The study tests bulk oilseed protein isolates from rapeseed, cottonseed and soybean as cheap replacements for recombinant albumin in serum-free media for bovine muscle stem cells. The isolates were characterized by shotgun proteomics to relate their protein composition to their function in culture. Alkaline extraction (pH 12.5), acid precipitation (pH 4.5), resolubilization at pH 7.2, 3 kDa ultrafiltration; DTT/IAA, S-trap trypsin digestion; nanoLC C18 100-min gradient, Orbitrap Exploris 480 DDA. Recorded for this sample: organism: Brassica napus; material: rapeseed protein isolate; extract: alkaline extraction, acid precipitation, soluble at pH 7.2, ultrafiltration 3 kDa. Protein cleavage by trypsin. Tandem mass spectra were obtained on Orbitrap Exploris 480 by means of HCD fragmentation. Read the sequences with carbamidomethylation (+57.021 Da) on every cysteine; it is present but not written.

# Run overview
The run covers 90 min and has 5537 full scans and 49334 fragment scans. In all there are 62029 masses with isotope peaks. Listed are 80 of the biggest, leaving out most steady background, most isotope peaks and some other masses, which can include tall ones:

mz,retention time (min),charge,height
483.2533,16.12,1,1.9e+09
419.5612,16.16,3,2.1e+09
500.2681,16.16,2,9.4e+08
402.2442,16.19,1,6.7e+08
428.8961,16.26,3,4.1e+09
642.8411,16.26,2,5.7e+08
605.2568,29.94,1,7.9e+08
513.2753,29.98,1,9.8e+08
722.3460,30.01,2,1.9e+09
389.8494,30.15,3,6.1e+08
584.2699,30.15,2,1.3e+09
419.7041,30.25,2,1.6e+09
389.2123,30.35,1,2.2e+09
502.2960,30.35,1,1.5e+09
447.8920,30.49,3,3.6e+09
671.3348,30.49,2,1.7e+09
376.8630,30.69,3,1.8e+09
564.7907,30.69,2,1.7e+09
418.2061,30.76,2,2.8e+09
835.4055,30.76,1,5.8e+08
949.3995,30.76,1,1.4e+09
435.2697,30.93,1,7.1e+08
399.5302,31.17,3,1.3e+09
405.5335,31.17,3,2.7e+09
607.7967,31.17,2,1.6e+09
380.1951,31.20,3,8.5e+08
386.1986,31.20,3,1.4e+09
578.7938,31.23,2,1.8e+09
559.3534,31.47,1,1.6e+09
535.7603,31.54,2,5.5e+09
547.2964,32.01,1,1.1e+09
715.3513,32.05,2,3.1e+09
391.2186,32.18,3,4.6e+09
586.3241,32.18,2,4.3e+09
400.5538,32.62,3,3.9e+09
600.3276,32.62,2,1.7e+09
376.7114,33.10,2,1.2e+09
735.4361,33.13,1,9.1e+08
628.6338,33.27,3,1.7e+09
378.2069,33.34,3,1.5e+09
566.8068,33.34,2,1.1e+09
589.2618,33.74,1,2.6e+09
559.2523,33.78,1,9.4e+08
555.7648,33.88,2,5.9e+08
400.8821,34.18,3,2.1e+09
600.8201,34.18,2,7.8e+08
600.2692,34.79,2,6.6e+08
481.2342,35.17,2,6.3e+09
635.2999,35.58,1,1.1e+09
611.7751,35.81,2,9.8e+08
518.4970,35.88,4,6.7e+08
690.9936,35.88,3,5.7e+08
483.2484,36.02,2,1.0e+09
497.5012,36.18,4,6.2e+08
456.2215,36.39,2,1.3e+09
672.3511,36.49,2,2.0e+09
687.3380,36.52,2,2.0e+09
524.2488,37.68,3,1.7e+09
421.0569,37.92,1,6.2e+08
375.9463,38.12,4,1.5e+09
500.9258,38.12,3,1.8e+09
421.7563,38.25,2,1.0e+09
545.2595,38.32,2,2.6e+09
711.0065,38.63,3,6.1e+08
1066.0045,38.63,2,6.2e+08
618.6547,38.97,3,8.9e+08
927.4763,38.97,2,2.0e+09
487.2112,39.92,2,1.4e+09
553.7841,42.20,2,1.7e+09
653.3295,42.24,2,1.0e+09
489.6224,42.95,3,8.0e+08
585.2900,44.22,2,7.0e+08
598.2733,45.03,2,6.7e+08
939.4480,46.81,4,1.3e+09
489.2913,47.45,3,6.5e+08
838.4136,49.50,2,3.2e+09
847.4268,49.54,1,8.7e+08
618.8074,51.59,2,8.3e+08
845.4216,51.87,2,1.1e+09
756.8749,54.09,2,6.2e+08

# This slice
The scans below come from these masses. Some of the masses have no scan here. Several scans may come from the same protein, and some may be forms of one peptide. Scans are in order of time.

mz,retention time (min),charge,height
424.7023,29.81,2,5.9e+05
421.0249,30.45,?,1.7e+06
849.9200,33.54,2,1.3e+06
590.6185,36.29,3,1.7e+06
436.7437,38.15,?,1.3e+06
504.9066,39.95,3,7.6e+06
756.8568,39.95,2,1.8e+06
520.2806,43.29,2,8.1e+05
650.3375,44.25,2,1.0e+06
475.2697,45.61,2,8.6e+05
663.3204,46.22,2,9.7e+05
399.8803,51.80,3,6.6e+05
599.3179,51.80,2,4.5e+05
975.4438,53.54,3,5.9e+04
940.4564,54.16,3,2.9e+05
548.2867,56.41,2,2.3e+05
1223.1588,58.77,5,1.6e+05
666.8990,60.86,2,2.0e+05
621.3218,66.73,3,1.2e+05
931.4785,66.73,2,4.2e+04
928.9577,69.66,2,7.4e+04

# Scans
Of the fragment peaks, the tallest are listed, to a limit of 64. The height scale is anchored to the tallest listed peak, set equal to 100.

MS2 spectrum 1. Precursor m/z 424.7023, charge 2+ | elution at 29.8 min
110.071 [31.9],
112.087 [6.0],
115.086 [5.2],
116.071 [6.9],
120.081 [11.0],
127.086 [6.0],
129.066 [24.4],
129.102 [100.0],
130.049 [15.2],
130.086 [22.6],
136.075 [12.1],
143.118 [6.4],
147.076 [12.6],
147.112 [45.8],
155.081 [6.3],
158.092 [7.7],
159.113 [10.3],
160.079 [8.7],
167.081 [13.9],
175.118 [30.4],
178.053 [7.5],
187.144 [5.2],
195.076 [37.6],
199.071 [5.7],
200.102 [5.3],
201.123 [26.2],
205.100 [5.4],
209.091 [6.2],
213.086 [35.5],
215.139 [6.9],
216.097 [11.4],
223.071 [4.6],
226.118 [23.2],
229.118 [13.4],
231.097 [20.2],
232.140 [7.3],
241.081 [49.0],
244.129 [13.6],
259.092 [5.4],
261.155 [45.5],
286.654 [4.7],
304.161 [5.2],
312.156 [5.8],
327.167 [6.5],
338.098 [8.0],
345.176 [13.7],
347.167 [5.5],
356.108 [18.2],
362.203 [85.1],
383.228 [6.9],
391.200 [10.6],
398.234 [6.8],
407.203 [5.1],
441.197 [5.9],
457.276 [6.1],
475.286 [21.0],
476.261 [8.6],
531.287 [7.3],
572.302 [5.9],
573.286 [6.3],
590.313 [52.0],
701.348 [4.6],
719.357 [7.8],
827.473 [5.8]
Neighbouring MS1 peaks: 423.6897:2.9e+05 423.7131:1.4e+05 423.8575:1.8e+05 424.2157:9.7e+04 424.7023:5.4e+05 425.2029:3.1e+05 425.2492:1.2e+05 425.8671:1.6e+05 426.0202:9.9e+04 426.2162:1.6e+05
ID: EEDLTNK 0.98
What each peak is: {"y1-H2O": 129.10, "y1-NH3": 130.09, "y1": 147.11, "int. LT-CO": 187.14, "int. DL-CO": 201.12, "int. LT": 215.14, "int. TN": 216.10, "int. DL": 229.12, "a2": 231.10, "b2-H2O": 241.08, "y2-NH3": 244.13, "b2": 259.09, "y2": 261.16, "y5-H2O^2": 286.65, "y3-NH3": 345.18, "b3-H2O": 356.11, "y3": 362.20, "y4-H2O": 457.28, "y4": 475.29, "y5-H2O": 572.30, "y5-NH3": 573.29, "y5": 590.31, "y6-H2O": 701.35, "y6": 719.36}

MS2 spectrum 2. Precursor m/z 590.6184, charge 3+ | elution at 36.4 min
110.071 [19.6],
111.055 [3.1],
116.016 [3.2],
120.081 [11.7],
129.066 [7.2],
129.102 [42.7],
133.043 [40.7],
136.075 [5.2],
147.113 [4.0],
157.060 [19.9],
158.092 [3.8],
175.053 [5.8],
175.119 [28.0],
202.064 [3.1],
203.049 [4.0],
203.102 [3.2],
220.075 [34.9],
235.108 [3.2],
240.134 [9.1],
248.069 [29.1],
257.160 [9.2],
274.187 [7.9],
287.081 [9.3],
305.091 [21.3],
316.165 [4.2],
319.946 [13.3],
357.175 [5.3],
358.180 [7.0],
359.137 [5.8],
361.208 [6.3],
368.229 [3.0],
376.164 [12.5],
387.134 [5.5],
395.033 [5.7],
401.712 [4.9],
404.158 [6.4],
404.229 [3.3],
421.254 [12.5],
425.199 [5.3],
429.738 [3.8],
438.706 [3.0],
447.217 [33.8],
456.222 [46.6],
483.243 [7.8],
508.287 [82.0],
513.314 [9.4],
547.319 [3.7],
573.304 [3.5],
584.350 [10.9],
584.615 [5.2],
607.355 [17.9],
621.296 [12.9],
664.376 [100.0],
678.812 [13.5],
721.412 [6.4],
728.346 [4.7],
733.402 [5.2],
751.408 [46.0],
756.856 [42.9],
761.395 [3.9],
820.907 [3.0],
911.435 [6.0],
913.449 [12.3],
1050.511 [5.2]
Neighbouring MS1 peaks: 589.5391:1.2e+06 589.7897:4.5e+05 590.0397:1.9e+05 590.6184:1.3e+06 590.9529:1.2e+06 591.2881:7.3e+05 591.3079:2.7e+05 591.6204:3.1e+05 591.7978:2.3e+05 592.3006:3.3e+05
ID: EKGVDFEYRDENLR 0.99
What each peak is: {"immonium F": 120.08, "immonium Y": 136.08, "y1-NH3": 158.09, "y1": 175.12, "b2-H2O": 240.13, "y6^2": 401.71, "y7^2": 483.24, "prec-H2O^3": 584.62, "y9^2": 621.30, "y10^2": 678.81, "y11^2": 728.35, "y12^2": 756.86, "y13^2": 820.91}

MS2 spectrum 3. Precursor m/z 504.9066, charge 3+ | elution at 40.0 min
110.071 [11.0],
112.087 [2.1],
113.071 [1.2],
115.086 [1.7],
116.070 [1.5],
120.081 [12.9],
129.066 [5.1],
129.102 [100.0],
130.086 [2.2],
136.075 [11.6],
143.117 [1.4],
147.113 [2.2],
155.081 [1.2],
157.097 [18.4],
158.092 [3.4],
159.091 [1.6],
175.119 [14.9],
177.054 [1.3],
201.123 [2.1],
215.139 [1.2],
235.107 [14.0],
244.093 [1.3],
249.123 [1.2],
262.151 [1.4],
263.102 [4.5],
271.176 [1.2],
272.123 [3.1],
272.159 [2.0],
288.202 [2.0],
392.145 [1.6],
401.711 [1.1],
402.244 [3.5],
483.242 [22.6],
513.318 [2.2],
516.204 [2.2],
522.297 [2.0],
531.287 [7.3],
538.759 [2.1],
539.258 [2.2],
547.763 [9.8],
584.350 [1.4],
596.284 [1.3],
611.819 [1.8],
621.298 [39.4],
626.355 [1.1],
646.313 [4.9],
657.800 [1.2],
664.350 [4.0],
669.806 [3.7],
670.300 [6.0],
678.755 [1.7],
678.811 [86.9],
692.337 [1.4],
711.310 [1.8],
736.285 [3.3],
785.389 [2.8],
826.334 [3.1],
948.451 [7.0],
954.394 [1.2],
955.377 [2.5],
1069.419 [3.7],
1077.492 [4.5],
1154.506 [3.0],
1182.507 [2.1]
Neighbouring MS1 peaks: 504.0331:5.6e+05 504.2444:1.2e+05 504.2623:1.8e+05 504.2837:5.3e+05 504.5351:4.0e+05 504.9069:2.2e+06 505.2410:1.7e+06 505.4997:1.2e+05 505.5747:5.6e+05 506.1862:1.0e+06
Compared with scan 2, this peptide measures about 257.14 Da lighter. Recurring here: scan 2's y1, y6^2, y7^2, y9^2 and y10^2.
ID: GVDFEYRDENLR 0.99
What each peak is: {"immonium R-NH3": 112.09, "immonium F": 120.08, "a2": 129.10, "immonium Y": 136.08, "b2": 157.10, "y1-NH3": 158.09, "y1": 175.12, "int. DF-CO": 235.11, "int. EN": 244.09, "int. DF": 263.10, "y2-NH3": 271.18, "b3": 272.12, "y2": 288.20, "int. DFE": 392.15, "y6^2": 401.71, "y3": 402.24, "y7^2": 483.24, "y4": 531.29, "y8-H2O^2": 538.76, "y8-H2O^2 iso1": 539.26, "y8^2": 547.76, "int. FEYR": 596.28, "y9^2": 621.30, "y5": 646.31, "b11^2": 669.81, "y10-NH3^2": 670.30, "y10^2": 678.81, "y6-NH3": 785.39, "y7-NH3": 948.45, "y8-NH3": 1077.49}

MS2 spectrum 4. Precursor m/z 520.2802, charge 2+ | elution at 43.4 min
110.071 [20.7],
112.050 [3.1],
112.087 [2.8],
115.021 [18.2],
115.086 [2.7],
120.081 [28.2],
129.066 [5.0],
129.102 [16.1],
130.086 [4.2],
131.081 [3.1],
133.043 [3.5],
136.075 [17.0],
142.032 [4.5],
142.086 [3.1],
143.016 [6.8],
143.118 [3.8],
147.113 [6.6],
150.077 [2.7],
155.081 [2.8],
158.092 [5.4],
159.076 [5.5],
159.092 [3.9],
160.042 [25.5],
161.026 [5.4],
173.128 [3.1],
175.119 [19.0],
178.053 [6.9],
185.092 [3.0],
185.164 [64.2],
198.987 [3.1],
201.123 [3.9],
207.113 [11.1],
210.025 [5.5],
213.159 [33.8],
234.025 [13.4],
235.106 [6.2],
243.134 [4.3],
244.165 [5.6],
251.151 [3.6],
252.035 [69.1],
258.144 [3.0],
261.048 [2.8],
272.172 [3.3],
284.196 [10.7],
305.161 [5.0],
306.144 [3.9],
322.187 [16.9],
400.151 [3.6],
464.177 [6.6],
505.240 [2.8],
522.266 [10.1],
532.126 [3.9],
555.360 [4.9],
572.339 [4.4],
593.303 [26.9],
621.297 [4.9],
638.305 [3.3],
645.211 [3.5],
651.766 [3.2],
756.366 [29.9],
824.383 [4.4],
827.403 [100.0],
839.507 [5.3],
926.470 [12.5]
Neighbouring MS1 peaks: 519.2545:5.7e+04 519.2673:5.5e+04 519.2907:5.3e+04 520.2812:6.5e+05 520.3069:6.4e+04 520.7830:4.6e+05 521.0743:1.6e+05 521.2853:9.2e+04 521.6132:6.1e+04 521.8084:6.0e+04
ID: IVAYAAEFR 0.99
What each peak is: {"immonium R-NH3": 112.09, "immonium F": 120.08, "immonium Y": 136.08, "y1-NH3": 158.09, "y1": 175.12, "a2": 185.16, "int. AY-CO": 207.11, "b2": 213.16, "int. AY": 235.11, "b3": 284.20, "y2-NH3": 305.16, "int. AYA": 306.14, "y2": 322.19, "y4-NH3": 505.24, "y4": 522.27, "y5": 593.30, "y6": 756.37, "y7": 827.40, "y8": 926.47}

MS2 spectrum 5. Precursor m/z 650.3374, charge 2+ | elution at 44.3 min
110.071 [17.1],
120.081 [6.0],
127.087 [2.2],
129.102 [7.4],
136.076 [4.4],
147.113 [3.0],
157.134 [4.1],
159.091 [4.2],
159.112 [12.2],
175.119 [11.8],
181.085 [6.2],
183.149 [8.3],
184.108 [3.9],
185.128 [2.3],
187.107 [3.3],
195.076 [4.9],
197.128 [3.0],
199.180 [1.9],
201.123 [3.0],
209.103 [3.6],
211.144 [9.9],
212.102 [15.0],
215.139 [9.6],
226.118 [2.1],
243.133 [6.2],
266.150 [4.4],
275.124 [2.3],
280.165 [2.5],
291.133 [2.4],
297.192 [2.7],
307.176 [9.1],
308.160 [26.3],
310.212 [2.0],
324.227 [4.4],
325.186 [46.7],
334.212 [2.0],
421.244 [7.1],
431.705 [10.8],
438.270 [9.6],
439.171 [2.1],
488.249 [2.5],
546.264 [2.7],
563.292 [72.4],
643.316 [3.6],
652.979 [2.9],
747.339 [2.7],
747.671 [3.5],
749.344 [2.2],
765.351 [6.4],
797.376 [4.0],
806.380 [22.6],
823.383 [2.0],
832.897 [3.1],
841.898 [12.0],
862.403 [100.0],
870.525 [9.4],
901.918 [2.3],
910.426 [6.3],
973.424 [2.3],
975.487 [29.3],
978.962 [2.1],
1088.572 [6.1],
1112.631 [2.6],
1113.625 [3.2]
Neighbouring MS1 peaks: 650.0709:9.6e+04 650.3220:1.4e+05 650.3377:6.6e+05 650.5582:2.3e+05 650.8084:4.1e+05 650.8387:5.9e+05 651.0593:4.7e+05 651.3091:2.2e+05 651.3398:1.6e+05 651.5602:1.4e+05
ID: NPILPSDPYQR 0.50; or NPLLPSDPYQR 0.50
The sequence fits with Ile and with Leu.
What each peak is (top candidate): {"immonium Y": 136.08, "y1": 175.12, "int. PI-CO": 183.15, "a2": 184.11, "b2-NH3": 195.08, "int. PI": 211.14, "b2": 212.10, "a3": 297.19, "b3-H2O": 307.18, "b3-NH3": 308.16, "int. PIL": 324.23, "b3": 325.19, "b4-NH3": 421.24, "y7^2": 431.71, "b4": 438.27, "y8^2": 488.25, "y4-NH3": 546.26, "y4": 563.29, "y6-H2O": 747.34, "y6": 765.35, "y7": 862.40, "y8": 975.49, "y9": 1088.57}

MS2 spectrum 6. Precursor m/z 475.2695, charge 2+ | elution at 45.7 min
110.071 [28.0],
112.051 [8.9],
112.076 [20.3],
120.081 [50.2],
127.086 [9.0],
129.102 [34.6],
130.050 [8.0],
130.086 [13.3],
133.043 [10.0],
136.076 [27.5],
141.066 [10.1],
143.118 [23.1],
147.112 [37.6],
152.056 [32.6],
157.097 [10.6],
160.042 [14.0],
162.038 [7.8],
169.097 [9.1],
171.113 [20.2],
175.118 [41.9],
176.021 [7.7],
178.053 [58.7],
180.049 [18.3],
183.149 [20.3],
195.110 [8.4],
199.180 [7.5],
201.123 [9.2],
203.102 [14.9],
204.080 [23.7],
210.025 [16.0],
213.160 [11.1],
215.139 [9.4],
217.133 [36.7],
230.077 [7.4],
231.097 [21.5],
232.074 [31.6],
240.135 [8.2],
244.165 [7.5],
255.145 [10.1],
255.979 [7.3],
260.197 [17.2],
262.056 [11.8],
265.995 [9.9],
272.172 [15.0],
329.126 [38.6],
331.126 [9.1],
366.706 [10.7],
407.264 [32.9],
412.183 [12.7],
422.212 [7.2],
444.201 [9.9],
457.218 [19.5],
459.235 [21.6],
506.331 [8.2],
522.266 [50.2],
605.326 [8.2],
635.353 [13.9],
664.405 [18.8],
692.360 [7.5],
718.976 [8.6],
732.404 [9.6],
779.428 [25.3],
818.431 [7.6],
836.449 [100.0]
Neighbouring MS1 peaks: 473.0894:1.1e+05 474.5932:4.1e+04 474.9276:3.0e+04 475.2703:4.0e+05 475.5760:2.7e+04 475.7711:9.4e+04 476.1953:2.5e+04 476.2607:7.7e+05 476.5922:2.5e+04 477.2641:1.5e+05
ID: LGDGTVFLK 0.99
What each peak is: {"immonium F": 120.08, "y1-H2O": 129.10, "y1-NH3": 130.09, "a2": 143.12, "y1": 147.11, "b2": 171.11, "int. GDG": 230.08, "y2": 260.20, "int. GDGT": 331.13, "y3": 407.26, "y4": 506.33, "y6": 664.41, "y7": 779.43, "y8-H2O": 818.43, "y8": 836.45}

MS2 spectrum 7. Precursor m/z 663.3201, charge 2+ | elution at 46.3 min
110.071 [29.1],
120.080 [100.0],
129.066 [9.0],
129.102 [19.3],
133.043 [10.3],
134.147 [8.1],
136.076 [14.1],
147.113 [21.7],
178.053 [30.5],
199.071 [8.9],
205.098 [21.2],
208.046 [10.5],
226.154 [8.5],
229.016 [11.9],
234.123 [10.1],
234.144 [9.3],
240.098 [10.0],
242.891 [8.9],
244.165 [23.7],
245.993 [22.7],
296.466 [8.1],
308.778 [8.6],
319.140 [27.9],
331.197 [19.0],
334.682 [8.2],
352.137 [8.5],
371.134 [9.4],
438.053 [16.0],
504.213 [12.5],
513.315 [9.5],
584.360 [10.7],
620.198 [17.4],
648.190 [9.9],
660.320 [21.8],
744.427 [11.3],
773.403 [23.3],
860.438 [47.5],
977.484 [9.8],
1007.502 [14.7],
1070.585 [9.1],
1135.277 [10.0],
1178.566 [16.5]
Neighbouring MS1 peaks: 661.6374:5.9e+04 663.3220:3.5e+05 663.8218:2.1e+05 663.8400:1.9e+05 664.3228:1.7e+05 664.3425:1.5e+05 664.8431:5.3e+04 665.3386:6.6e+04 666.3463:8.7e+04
ID: FGNFSIEAESPK 0.99
What each peak is: {"immonium F": 120.08, "y1-H2O": 129.10, "y1": 147.11, "b2": 205.10, "y2-H2O": 226.15, "y2": 244.17, "b3": 319.14, "y3": 331.20, "y6": 660.32, "y7": 773.40, "y8": 860.44, "y9": 1007.50, "y11": 1178.57}

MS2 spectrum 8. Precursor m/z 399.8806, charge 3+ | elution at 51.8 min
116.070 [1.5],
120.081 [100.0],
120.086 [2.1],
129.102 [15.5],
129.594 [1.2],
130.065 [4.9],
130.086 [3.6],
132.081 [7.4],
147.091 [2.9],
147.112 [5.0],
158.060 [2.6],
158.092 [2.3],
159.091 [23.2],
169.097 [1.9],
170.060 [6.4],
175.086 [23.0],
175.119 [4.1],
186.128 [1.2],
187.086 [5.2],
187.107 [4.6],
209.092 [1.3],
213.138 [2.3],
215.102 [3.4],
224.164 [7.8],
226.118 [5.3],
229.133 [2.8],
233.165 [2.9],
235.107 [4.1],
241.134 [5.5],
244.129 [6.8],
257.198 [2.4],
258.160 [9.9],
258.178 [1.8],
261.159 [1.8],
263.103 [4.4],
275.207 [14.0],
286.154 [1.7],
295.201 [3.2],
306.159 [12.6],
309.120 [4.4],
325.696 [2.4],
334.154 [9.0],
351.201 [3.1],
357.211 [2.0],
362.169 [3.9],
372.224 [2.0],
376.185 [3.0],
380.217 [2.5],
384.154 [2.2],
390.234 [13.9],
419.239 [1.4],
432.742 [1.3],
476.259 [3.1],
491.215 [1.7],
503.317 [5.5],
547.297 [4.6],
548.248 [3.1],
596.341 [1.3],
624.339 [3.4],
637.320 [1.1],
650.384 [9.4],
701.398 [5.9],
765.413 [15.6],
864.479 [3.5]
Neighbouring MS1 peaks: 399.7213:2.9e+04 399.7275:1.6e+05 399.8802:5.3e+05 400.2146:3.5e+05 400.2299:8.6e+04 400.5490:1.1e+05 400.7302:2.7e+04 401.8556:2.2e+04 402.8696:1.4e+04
ID: FWVDFIDKK 0.99
What each peak is: {"immonium F": 120.08, "y1-H2O": 129.10, "y2-NH3^2": 129.59, "y1-NH3": 130.09, "y1": 147.11, "immonium W": 159.09, "y3-NH3^2": 187.11, "int. VD": 215.10, "int. FI-CO": 233.17, "int. DF-CO": 235.11, "int. DK": 244.13, "y2-H2O": 257.20, "int. WV-CO": 258.16, "y2-NH3": 258.18, "int. FI": 261.16, "int. DF": 263.10, "y2": 275.21, "int. WV": 286.15, "a2": 306.16, "y5^2": 325.70, "b2": 334.15, "int. IDK": 357.21, "int. VDF": 362.17, "y3-H2O": 372.22, "int. DFI": 376.19, "y3": 390.23, "y7^2": 432.74, "int. DFID": 491.22, "y4": 503.32, "b4": 548.25, "y5": 650.38, "y6": 765.41, "y7": 864.48}

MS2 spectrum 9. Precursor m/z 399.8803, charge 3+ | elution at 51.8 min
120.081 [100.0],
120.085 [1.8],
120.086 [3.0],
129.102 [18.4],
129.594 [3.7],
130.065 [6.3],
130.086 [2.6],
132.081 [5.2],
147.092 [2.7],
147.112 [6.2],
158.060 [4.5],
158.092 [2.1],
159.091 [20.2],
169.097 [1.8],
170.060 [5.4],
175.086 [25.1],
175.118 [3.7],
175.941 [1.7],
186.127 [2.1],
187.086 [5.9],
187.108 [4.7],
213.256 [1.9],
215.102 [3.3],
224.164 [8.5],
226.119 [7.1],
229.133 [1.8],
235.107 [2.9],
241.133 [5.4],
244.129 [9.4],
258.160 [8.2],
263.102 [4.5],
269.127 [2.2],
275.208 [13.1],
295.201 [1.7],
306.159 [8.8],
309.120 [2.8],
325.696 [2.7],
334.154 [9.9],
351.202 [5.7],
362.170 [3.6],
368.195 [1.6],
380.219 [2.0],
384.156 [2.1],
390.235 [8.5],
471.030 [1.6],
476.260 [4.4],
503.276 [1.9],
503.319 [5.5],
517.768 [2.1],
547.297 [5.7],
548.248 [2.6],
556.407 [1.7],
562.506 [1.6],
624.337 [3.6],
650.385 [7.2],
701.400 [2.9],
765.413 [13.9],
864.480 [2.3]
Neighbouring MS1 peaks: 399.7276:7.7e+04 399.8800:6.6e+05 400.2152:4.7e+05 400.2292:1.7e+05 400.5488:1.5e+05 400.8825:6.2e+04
The same precursor as scan 8 and at about the same time. The peaks in common include scan 8's y1, y2, y3, y4, y5, y5^2, y6 and y7.
ID: FWVDFIDKK 0.99
What each peak is: {"immonium F": 120.08, "y1-H2O": 129.10, "y2-NH3^2": 129.59, "y1-NH3": 130.09, "y1": 147.11, "immonium W": 159.09, "y3-NH3^2": 187.11, "int. VD": 215.10, "int. DF-CO": 235.11, "int. DK": 244.13, "int. DF": 263.10, "y2": 275.21, "a2": 306.16, "y5^2": 325.70, "b2": 334.15, "int. VDF": 362.17, "y3": 390.24, "y4": 503.32, "b4": 548.25, "y5": 650.39, "y6": 765.41, "y7": 864.48}

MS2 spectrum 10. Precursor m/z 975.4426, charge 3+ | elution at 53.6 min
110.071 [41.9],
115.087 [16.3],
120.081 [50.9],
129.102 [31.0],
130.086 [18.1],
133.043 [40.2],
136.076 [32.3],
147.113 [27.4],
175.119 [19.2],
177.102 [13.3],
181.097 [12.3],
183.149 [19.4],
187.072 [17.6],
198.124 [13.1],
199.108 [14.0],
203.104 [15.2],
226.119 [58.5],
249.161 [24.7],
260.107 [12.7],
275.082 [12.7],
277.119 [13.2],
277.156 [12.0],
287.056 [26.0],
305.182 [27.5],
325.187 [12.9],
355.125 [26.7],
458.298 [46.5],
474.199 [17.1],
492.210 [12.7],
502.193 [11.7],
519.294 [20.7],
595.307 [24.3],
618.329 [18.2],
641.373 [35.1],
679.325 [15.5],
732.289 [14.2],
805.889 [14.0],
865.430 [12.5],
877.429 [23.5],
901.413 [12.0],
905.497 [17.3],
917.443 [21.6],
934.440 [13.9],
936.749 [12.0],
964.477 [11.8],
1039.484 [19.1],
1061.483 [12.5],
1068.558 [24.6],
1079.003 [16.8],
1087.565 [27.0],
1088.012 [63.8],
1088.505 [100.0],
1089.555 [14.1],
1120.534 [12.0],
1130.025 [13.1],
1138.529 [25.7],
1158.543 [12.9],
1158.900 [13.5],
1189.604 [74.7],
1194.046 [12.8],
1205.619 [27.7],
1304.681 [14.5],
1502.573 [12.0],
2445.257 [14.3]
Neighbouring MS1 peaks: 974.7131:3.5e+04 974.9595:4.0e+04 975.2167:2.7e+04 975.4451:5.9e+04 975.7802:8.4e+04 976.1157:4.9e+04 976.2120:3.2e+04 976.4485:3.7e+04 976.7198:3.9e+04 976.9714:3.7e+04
ID: EGEGFETPEN[Deamidated]GDEVEVHYTGTLLDGTK 0.90
What each peak is: {"immonium H": 110.07, "immonium F": 120.08, "y1-H2O": 129.10, "y1-NH3": 130.09, "immonium Y": 136.08, "y1": 147.11, "b2": 187.07, "y3": 305.18, "b4-H2O": 355.13, "b5-H2O": 502.19, "b7-H2O": 732.29, "y9": 905.50, "y17^2": 917.44, "y19^2": 1039.48, "y10": 1068.56, "y20-H2O^2": 1079.00, "y20^2": 1088.01, "y20^2 iso1": 1088.51, "y21-NH3^2": 1130.03, "y21^2": 1138.53, "y22-H2O^2": 1194.05, "y11": 1205.62, "y12": 1304.68}

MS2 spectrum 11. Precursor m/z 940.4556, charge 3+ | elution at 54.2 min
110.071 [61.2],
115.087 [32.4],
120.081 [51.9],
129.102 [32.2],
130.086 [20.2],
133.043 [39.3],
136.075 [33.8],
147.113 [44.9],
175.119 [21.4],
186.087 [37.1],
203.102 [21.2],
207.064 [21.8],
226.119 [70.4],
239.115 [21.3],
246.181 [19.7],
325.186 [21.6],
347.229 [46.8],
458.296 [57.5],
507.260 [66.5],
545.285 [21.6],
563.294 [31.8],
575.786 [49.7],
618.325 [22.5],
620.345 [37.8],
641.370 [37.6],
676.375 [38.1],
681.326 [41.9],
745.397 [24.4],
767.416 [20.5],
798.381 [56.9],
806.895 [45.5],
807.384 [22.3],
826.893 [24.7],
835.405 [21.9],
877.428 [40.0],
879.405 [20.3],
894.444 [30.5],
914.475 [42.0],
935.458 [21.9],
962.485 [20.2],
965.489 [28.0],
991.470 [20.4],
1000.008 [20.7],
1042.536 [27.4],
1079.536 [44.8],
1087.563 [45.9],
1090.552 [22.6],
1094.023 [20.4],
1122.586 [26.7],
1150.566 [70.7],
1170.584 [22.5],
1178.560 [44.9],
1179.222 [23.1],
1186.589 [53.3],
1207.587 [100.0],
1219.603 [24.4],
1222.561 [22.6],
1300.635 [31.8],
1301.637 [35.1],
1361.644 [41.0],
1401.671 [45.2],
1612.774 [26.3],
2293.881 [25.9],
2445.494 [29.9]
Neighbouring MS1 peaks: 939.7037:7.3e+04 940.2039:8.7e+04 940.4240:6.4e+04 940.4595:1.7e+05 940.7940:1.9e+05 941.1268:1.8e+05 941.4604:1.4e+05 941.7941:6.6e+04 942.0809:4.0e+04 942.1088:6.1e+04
ID: HTGPGILSMANAGPNTNGSQFFICTVK 0.90
What each peak is: {"immonium H": 110.07, "immonium F": 120.08, "y1-H2O": 129.10, "y1-NH3": 130.09, "immonium C(cam)": 133.04, "y1": 147.11, "int. AN": 186.09, "int. AGP": 226.12, "b2": 239.12, "y2": 246.18, "int. GPGI": 325.19, "y3": 347.23, "y4": 507.26, "b6-H2O": 545.29, "b6": 563.29, "b12^2": 575.79, "y5": 620.35, "b7": 676.38, "b8-H2O": 745.40, "y6": 767.42, "y14-NH3^2": 798.38, "y14^2": 806.90, "y15-NH3^2": 826.89, "y15^2": 835.41, "b9": 894.44, "y7": 914.48, "b10": 965.49, "y8": 1042.54, "b11": 1079.54, "b12": 1150.57, "y10": 1186.59, "b13": 1207.59, "y11": 1300.64, "y11 iso1": 1301.64, "y12": 1401.67, "y14": 1612.77}

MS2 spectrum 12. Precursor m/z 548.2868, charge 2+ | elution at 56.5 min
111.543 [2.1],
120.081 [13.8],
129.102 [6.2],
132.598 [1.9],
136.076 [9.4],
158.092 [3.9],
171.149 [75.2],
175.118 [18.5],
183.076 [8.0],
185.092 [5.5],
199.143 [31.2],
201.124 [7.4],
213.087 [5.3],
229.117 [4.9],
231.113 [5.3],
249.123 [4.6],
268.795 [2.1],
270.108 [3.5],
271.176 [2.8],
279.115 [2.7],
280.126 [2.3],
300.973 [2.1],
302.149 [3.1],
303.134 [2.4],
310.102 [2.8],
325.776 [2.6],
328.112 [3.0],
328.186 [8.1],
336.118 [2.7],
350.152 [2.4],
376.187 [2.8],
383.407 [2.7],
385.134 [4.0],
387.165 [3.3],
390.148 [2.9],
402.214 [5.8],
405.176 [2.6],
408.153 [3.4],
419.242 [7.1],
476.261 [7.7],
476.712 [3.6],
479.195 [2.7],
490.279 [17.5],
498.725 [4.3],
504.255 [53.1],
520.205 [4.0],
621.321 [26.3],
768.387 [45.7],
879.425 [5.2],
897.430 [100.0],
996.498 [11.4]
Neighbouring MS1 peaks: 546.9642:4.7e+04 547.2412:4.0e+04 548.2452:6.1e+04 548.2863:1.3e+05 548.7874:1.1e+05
ID: VVEFMAMLR 0.99
What each peak is: {"immonium F": 120.08, "y1-NH3": 158.09, "a2": 171.15, "y1": 175.12, "b2": 199.14, "int. VE-CO": 201.12, "int. VE": 229.12, "y2-NH3": 271.18, "int. FM": 279.12, "b3": 328.19, "int. FMA": 350.15, "y6-NH3^2": 376.19, "y3-NH3": 402.21, "y3": 419.24, "int. EFMA": 479.20, "y4": 490.28, "y5": 621.32, "y6": 768.39, "y7-H2O": 879.43, "y7": 897.43, "y8": 996.50}

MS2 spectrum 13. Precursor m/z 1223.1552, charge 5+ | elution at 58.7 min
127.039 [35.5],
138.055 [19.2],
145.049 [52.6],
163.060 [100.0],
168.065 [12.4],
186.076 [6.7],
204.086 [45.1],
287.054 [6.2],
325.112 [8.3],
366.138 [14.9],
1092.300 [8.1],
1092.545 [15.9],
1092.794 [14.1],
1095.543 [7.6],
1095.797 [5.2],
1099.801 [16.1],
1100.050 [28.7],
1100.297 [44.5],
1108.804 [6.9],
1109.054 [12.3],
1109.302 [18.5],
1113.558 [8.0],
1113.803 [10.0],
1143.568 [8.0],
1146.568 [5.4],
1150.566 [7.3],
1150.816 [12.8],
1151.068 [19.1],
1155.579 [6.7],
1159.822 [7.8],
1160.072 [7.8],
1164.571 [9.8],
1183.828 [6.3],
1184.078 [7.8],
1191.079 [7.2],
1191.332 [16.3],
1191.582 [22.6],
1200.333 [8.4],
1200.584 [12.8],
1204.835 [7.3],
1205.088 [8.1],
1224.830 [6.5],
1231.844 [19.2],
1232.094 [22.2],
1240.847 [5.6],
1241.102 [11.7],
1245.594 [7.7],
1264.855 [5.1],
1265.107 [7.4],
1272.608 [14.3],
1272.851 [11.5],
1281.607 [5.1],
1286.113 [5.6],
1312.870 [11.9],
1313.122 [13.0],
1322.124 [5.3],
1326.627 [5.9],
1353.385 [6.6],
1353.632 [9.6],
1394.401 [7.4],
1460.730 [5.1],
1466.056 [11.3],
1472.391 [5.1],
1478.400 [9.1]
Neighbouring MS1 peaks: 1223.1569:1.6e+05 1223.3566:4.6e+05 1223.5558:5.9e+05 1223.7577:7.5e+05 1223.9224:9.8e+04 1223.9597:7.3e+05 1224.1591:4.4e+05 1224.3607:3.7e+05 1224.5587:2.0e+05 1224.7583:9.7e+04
ID: no reliable match

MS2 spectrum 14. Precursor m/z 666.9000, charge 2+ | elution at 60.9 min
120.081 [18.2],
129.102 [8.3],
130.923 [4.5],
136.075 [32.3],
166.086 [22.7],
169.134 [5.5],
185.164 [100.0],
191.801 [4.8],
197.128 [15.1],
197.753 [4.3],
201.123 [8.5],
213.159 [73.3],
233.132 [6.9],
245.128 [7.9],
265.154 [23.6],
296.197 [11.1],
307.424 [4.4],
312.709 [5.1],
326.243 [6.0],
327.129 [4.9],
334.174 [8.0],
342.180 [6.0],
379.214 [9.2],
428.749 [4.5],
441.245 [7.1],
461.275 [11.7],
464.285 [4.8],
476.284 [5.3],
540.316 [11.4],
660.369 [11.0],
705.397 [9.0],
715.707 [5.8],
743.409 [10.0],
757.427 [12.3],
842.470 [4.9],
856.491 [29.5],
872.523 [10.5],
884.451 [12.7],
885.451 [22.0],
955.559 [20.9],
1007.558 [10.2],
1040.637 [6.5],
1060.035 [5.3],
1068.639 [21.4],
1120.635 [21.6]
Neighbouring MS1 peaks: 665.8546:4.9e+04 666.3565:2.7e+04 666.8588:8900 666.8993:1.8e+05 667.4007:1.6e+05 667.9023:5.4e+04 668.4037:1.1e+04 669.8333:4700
ID: no confident match

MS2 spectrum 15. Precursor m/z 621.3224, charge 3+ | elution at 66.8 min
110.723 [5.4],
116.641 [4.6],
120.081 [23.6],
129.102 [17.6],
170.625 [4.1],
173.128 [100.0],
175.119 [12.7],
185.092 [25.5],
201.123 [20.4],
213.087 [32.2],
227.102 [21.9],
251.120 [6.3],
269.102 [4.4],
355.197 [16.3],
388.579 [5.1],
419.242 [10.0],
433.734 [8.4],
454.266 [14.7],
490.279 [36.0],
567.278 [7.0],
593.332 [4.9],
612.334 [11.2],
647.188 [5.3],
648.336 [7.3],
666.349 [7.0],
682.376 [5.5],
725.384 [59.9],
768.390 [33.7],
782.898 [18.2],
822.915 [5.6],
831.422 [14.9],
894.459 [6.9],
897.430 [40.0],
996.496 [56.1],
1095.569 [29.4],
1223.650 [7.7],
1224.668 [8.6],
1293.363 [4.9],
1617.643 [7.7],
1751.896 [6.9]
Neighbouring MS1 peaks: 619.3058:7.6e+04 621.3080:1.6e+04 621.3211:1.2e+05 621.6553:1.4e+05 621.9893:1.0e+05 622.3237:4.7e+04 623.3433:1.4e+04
Compared with scan 12, the neutral mass is about 766.39 Da heavier. Recurring here: scan 12's y1, y3, y4, y6, y7 and y8.
ID: SLPDPEKVVEFMAMLR 0.99
What each peak is: {"immonium F": 120.08, "a2": 173.13, "y1": 175.12, "int. PD-CO": 185.09, "b2": 201.12, "int. PD": 213.09, "int. PE": 227.10, "int. PEK": 355.20, "y3": 419.24, "b8^2": 433.73, "int. PEKV": 454.27, "y4": 490.28, "int. PDPEK": 567.28, "y10^2": 612.33, "int. PDPEKV": 666.35, "int. PEKVVE": 682.38, "y12^2": 725.38, "y6": 768.39, "y13^2": 782.90, "y14-NH3^2": 822.92, "y14^2": 831.42, "y7": 897.43, "y8": 996.50, "y9": 1095.57, "y10": 1223.65}

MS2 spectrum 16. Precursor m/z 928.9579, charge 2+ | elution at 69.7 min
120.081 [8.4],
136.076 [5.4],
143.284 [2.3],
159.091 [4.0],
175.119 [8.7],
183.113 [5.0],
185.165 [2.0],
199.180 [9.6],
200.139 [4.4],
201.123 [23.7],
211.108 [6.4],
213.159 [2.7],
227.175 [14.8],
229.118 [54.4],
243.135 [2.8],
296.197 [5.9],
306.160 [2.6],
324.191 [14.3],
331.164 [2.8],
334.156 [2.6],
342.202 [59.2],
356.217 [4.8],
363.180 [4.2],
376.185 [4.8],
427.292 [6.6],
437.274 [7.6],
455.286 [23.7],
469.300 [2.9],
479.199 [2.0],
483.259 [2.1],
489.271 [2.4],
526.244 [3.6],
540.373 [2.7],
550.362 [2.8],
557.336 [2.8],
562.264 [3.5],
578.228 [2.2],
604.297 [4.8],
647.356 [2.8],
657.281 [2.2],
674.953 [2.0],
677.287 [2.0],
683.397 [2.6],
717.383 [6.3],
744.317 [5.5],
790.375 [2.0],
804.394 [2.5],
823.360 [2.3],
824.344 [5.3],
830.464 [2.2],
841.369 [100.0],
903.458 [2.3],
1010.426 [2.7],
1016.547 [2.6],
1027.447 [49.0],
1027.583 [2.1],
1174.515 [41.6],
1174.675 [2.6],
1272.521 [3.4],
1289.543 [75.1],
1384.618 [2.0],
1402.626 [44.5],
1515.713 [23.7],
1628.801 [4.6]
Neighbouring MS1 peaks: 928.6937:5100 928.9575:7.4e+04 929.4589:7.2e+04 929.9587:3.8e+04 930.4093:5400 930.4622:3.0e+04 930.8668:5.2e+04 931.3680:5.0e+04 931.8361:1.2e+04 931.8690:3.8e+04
ID: EVILLDFWPSMYGMR 0.99
What each peak is: {"immonium F": 120.08, "immonium Y": 136.08, "immonium W": 159.09, "y1": 175.12, "int. VI-CO": 185.17, "int. IL-CO": 199.18, "a2": 201.12, "b2-H2O": 211.11, "int. VI": 213.16, "int. IL": 227.18, "b2": 229.12, "y2": 306.16, "b3-H2O": 324.19, "int. FW": 334.16, "b3": 342.20, "y3": 363.18, "int. LDF": 376.19, "a4": 427.29, "b4-H2O": 437.27, "b4": 455.29, "int. LLDF": 489.27, "y4": 526.24, "b5-H2O": 550.36, "int. LDFW": 562.26, "y5": 657.28, "b6": 683.40, "y6": 744.32, "y7-H2O": 823.36, "y7-NH3": 824.34, "b7": 830.46, "y7": 841.37, "y8-NH3": 1010.43, "b8": 1016.55, "y8": 1027.45, "y9": 1174.52, "y10-NH3": 1272.52, "y10": 1289.54, "y11-H2O": 1384.62, "y11": 1402.63, "y12": 1515.71, "y13": 1628.80}

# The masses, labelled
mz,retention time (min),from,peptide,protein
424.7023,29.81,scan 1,EEDLTNK,glutathione transferase (A0ABQ8CQ13)
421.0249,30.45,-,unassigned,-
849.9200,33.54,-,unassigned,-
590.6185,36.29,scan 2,EKGVDFEYRDENLR,glutathione transferase (A0ABQ8CQ13)
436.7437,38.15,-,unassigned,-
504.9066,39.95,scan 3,GVDFEYRDENLR,glutathione transferase (A0ABQ8CQ13)
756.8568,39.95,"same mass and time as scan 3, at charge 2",GVDFEYRDENLR,glutathione transferase (A0ABQ8CQ13)
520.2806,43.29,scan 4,IVAYAAEFR,a variant or close relative of glutathione transferase (A0ABQ8CQ13)
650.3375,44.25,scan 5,NPILPSDPYQR (I or L uncertain),glutathione transferase (A0ABQ8CQ13)
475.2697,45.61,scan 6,LGDGTVFLK,peptidylprolyl isomerase (A0ABQ8AIB0)
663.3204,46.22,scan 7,FGNFSIEAESPK,glutathione transferase (A0ABQ8CQ13)
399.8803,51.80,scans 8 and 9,FWVDFIDKK,glutathione transferase (A0ABQ8CQ13)
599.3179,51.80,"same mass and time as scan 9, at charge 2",FWVDFIDKK,glutathione transferase (A0ABQ8CQ13)
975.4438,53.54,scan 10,EGEGFETPEN[Deamidated]GDEVEVHYTGTLLDGTK,peptidylprolyl isomerase (A0ABQ8AIB0)
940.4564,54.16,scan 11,HTGPGILSMANAGPNTNGSQFFICTVK,Peptidyl-prolyl cis-trans isomerase (A0A078DMP0)
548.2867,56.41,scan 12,VVEFMAMLR,glutathione transferase (A0ABQ8CQ13)
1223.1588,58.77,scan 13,unassigned,-
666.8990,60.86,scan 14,unassigned,-
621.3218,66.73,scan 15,SLPDPEKVVEFMAMLR,glutathione transferase (A0ABQ8CQ13)
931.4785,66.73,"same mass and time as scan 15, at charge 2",SLPDPEKVVEFMAMLR,glutathione transferase (A0ABQ8CQ13)
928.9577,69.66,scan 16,EVILLDFWPSMYGMR,glutathione transferase (A0ABQ8CQ13)

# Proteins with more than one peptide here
- Scans 1, 2, 3, 4, 5, 7, 8, 9, 12, 15 and 16: 10 peptides of glutathione transferase (HID58_026835, A0ABQ8CQ13) or of its close relatives.
- Scans 6 and 10: 2 peptides of peptidylprolyl isomerase (HID58_054382, A0ABQ8AIB0). These scans cover residues 118-144 and 372-380 of its 1778 residues.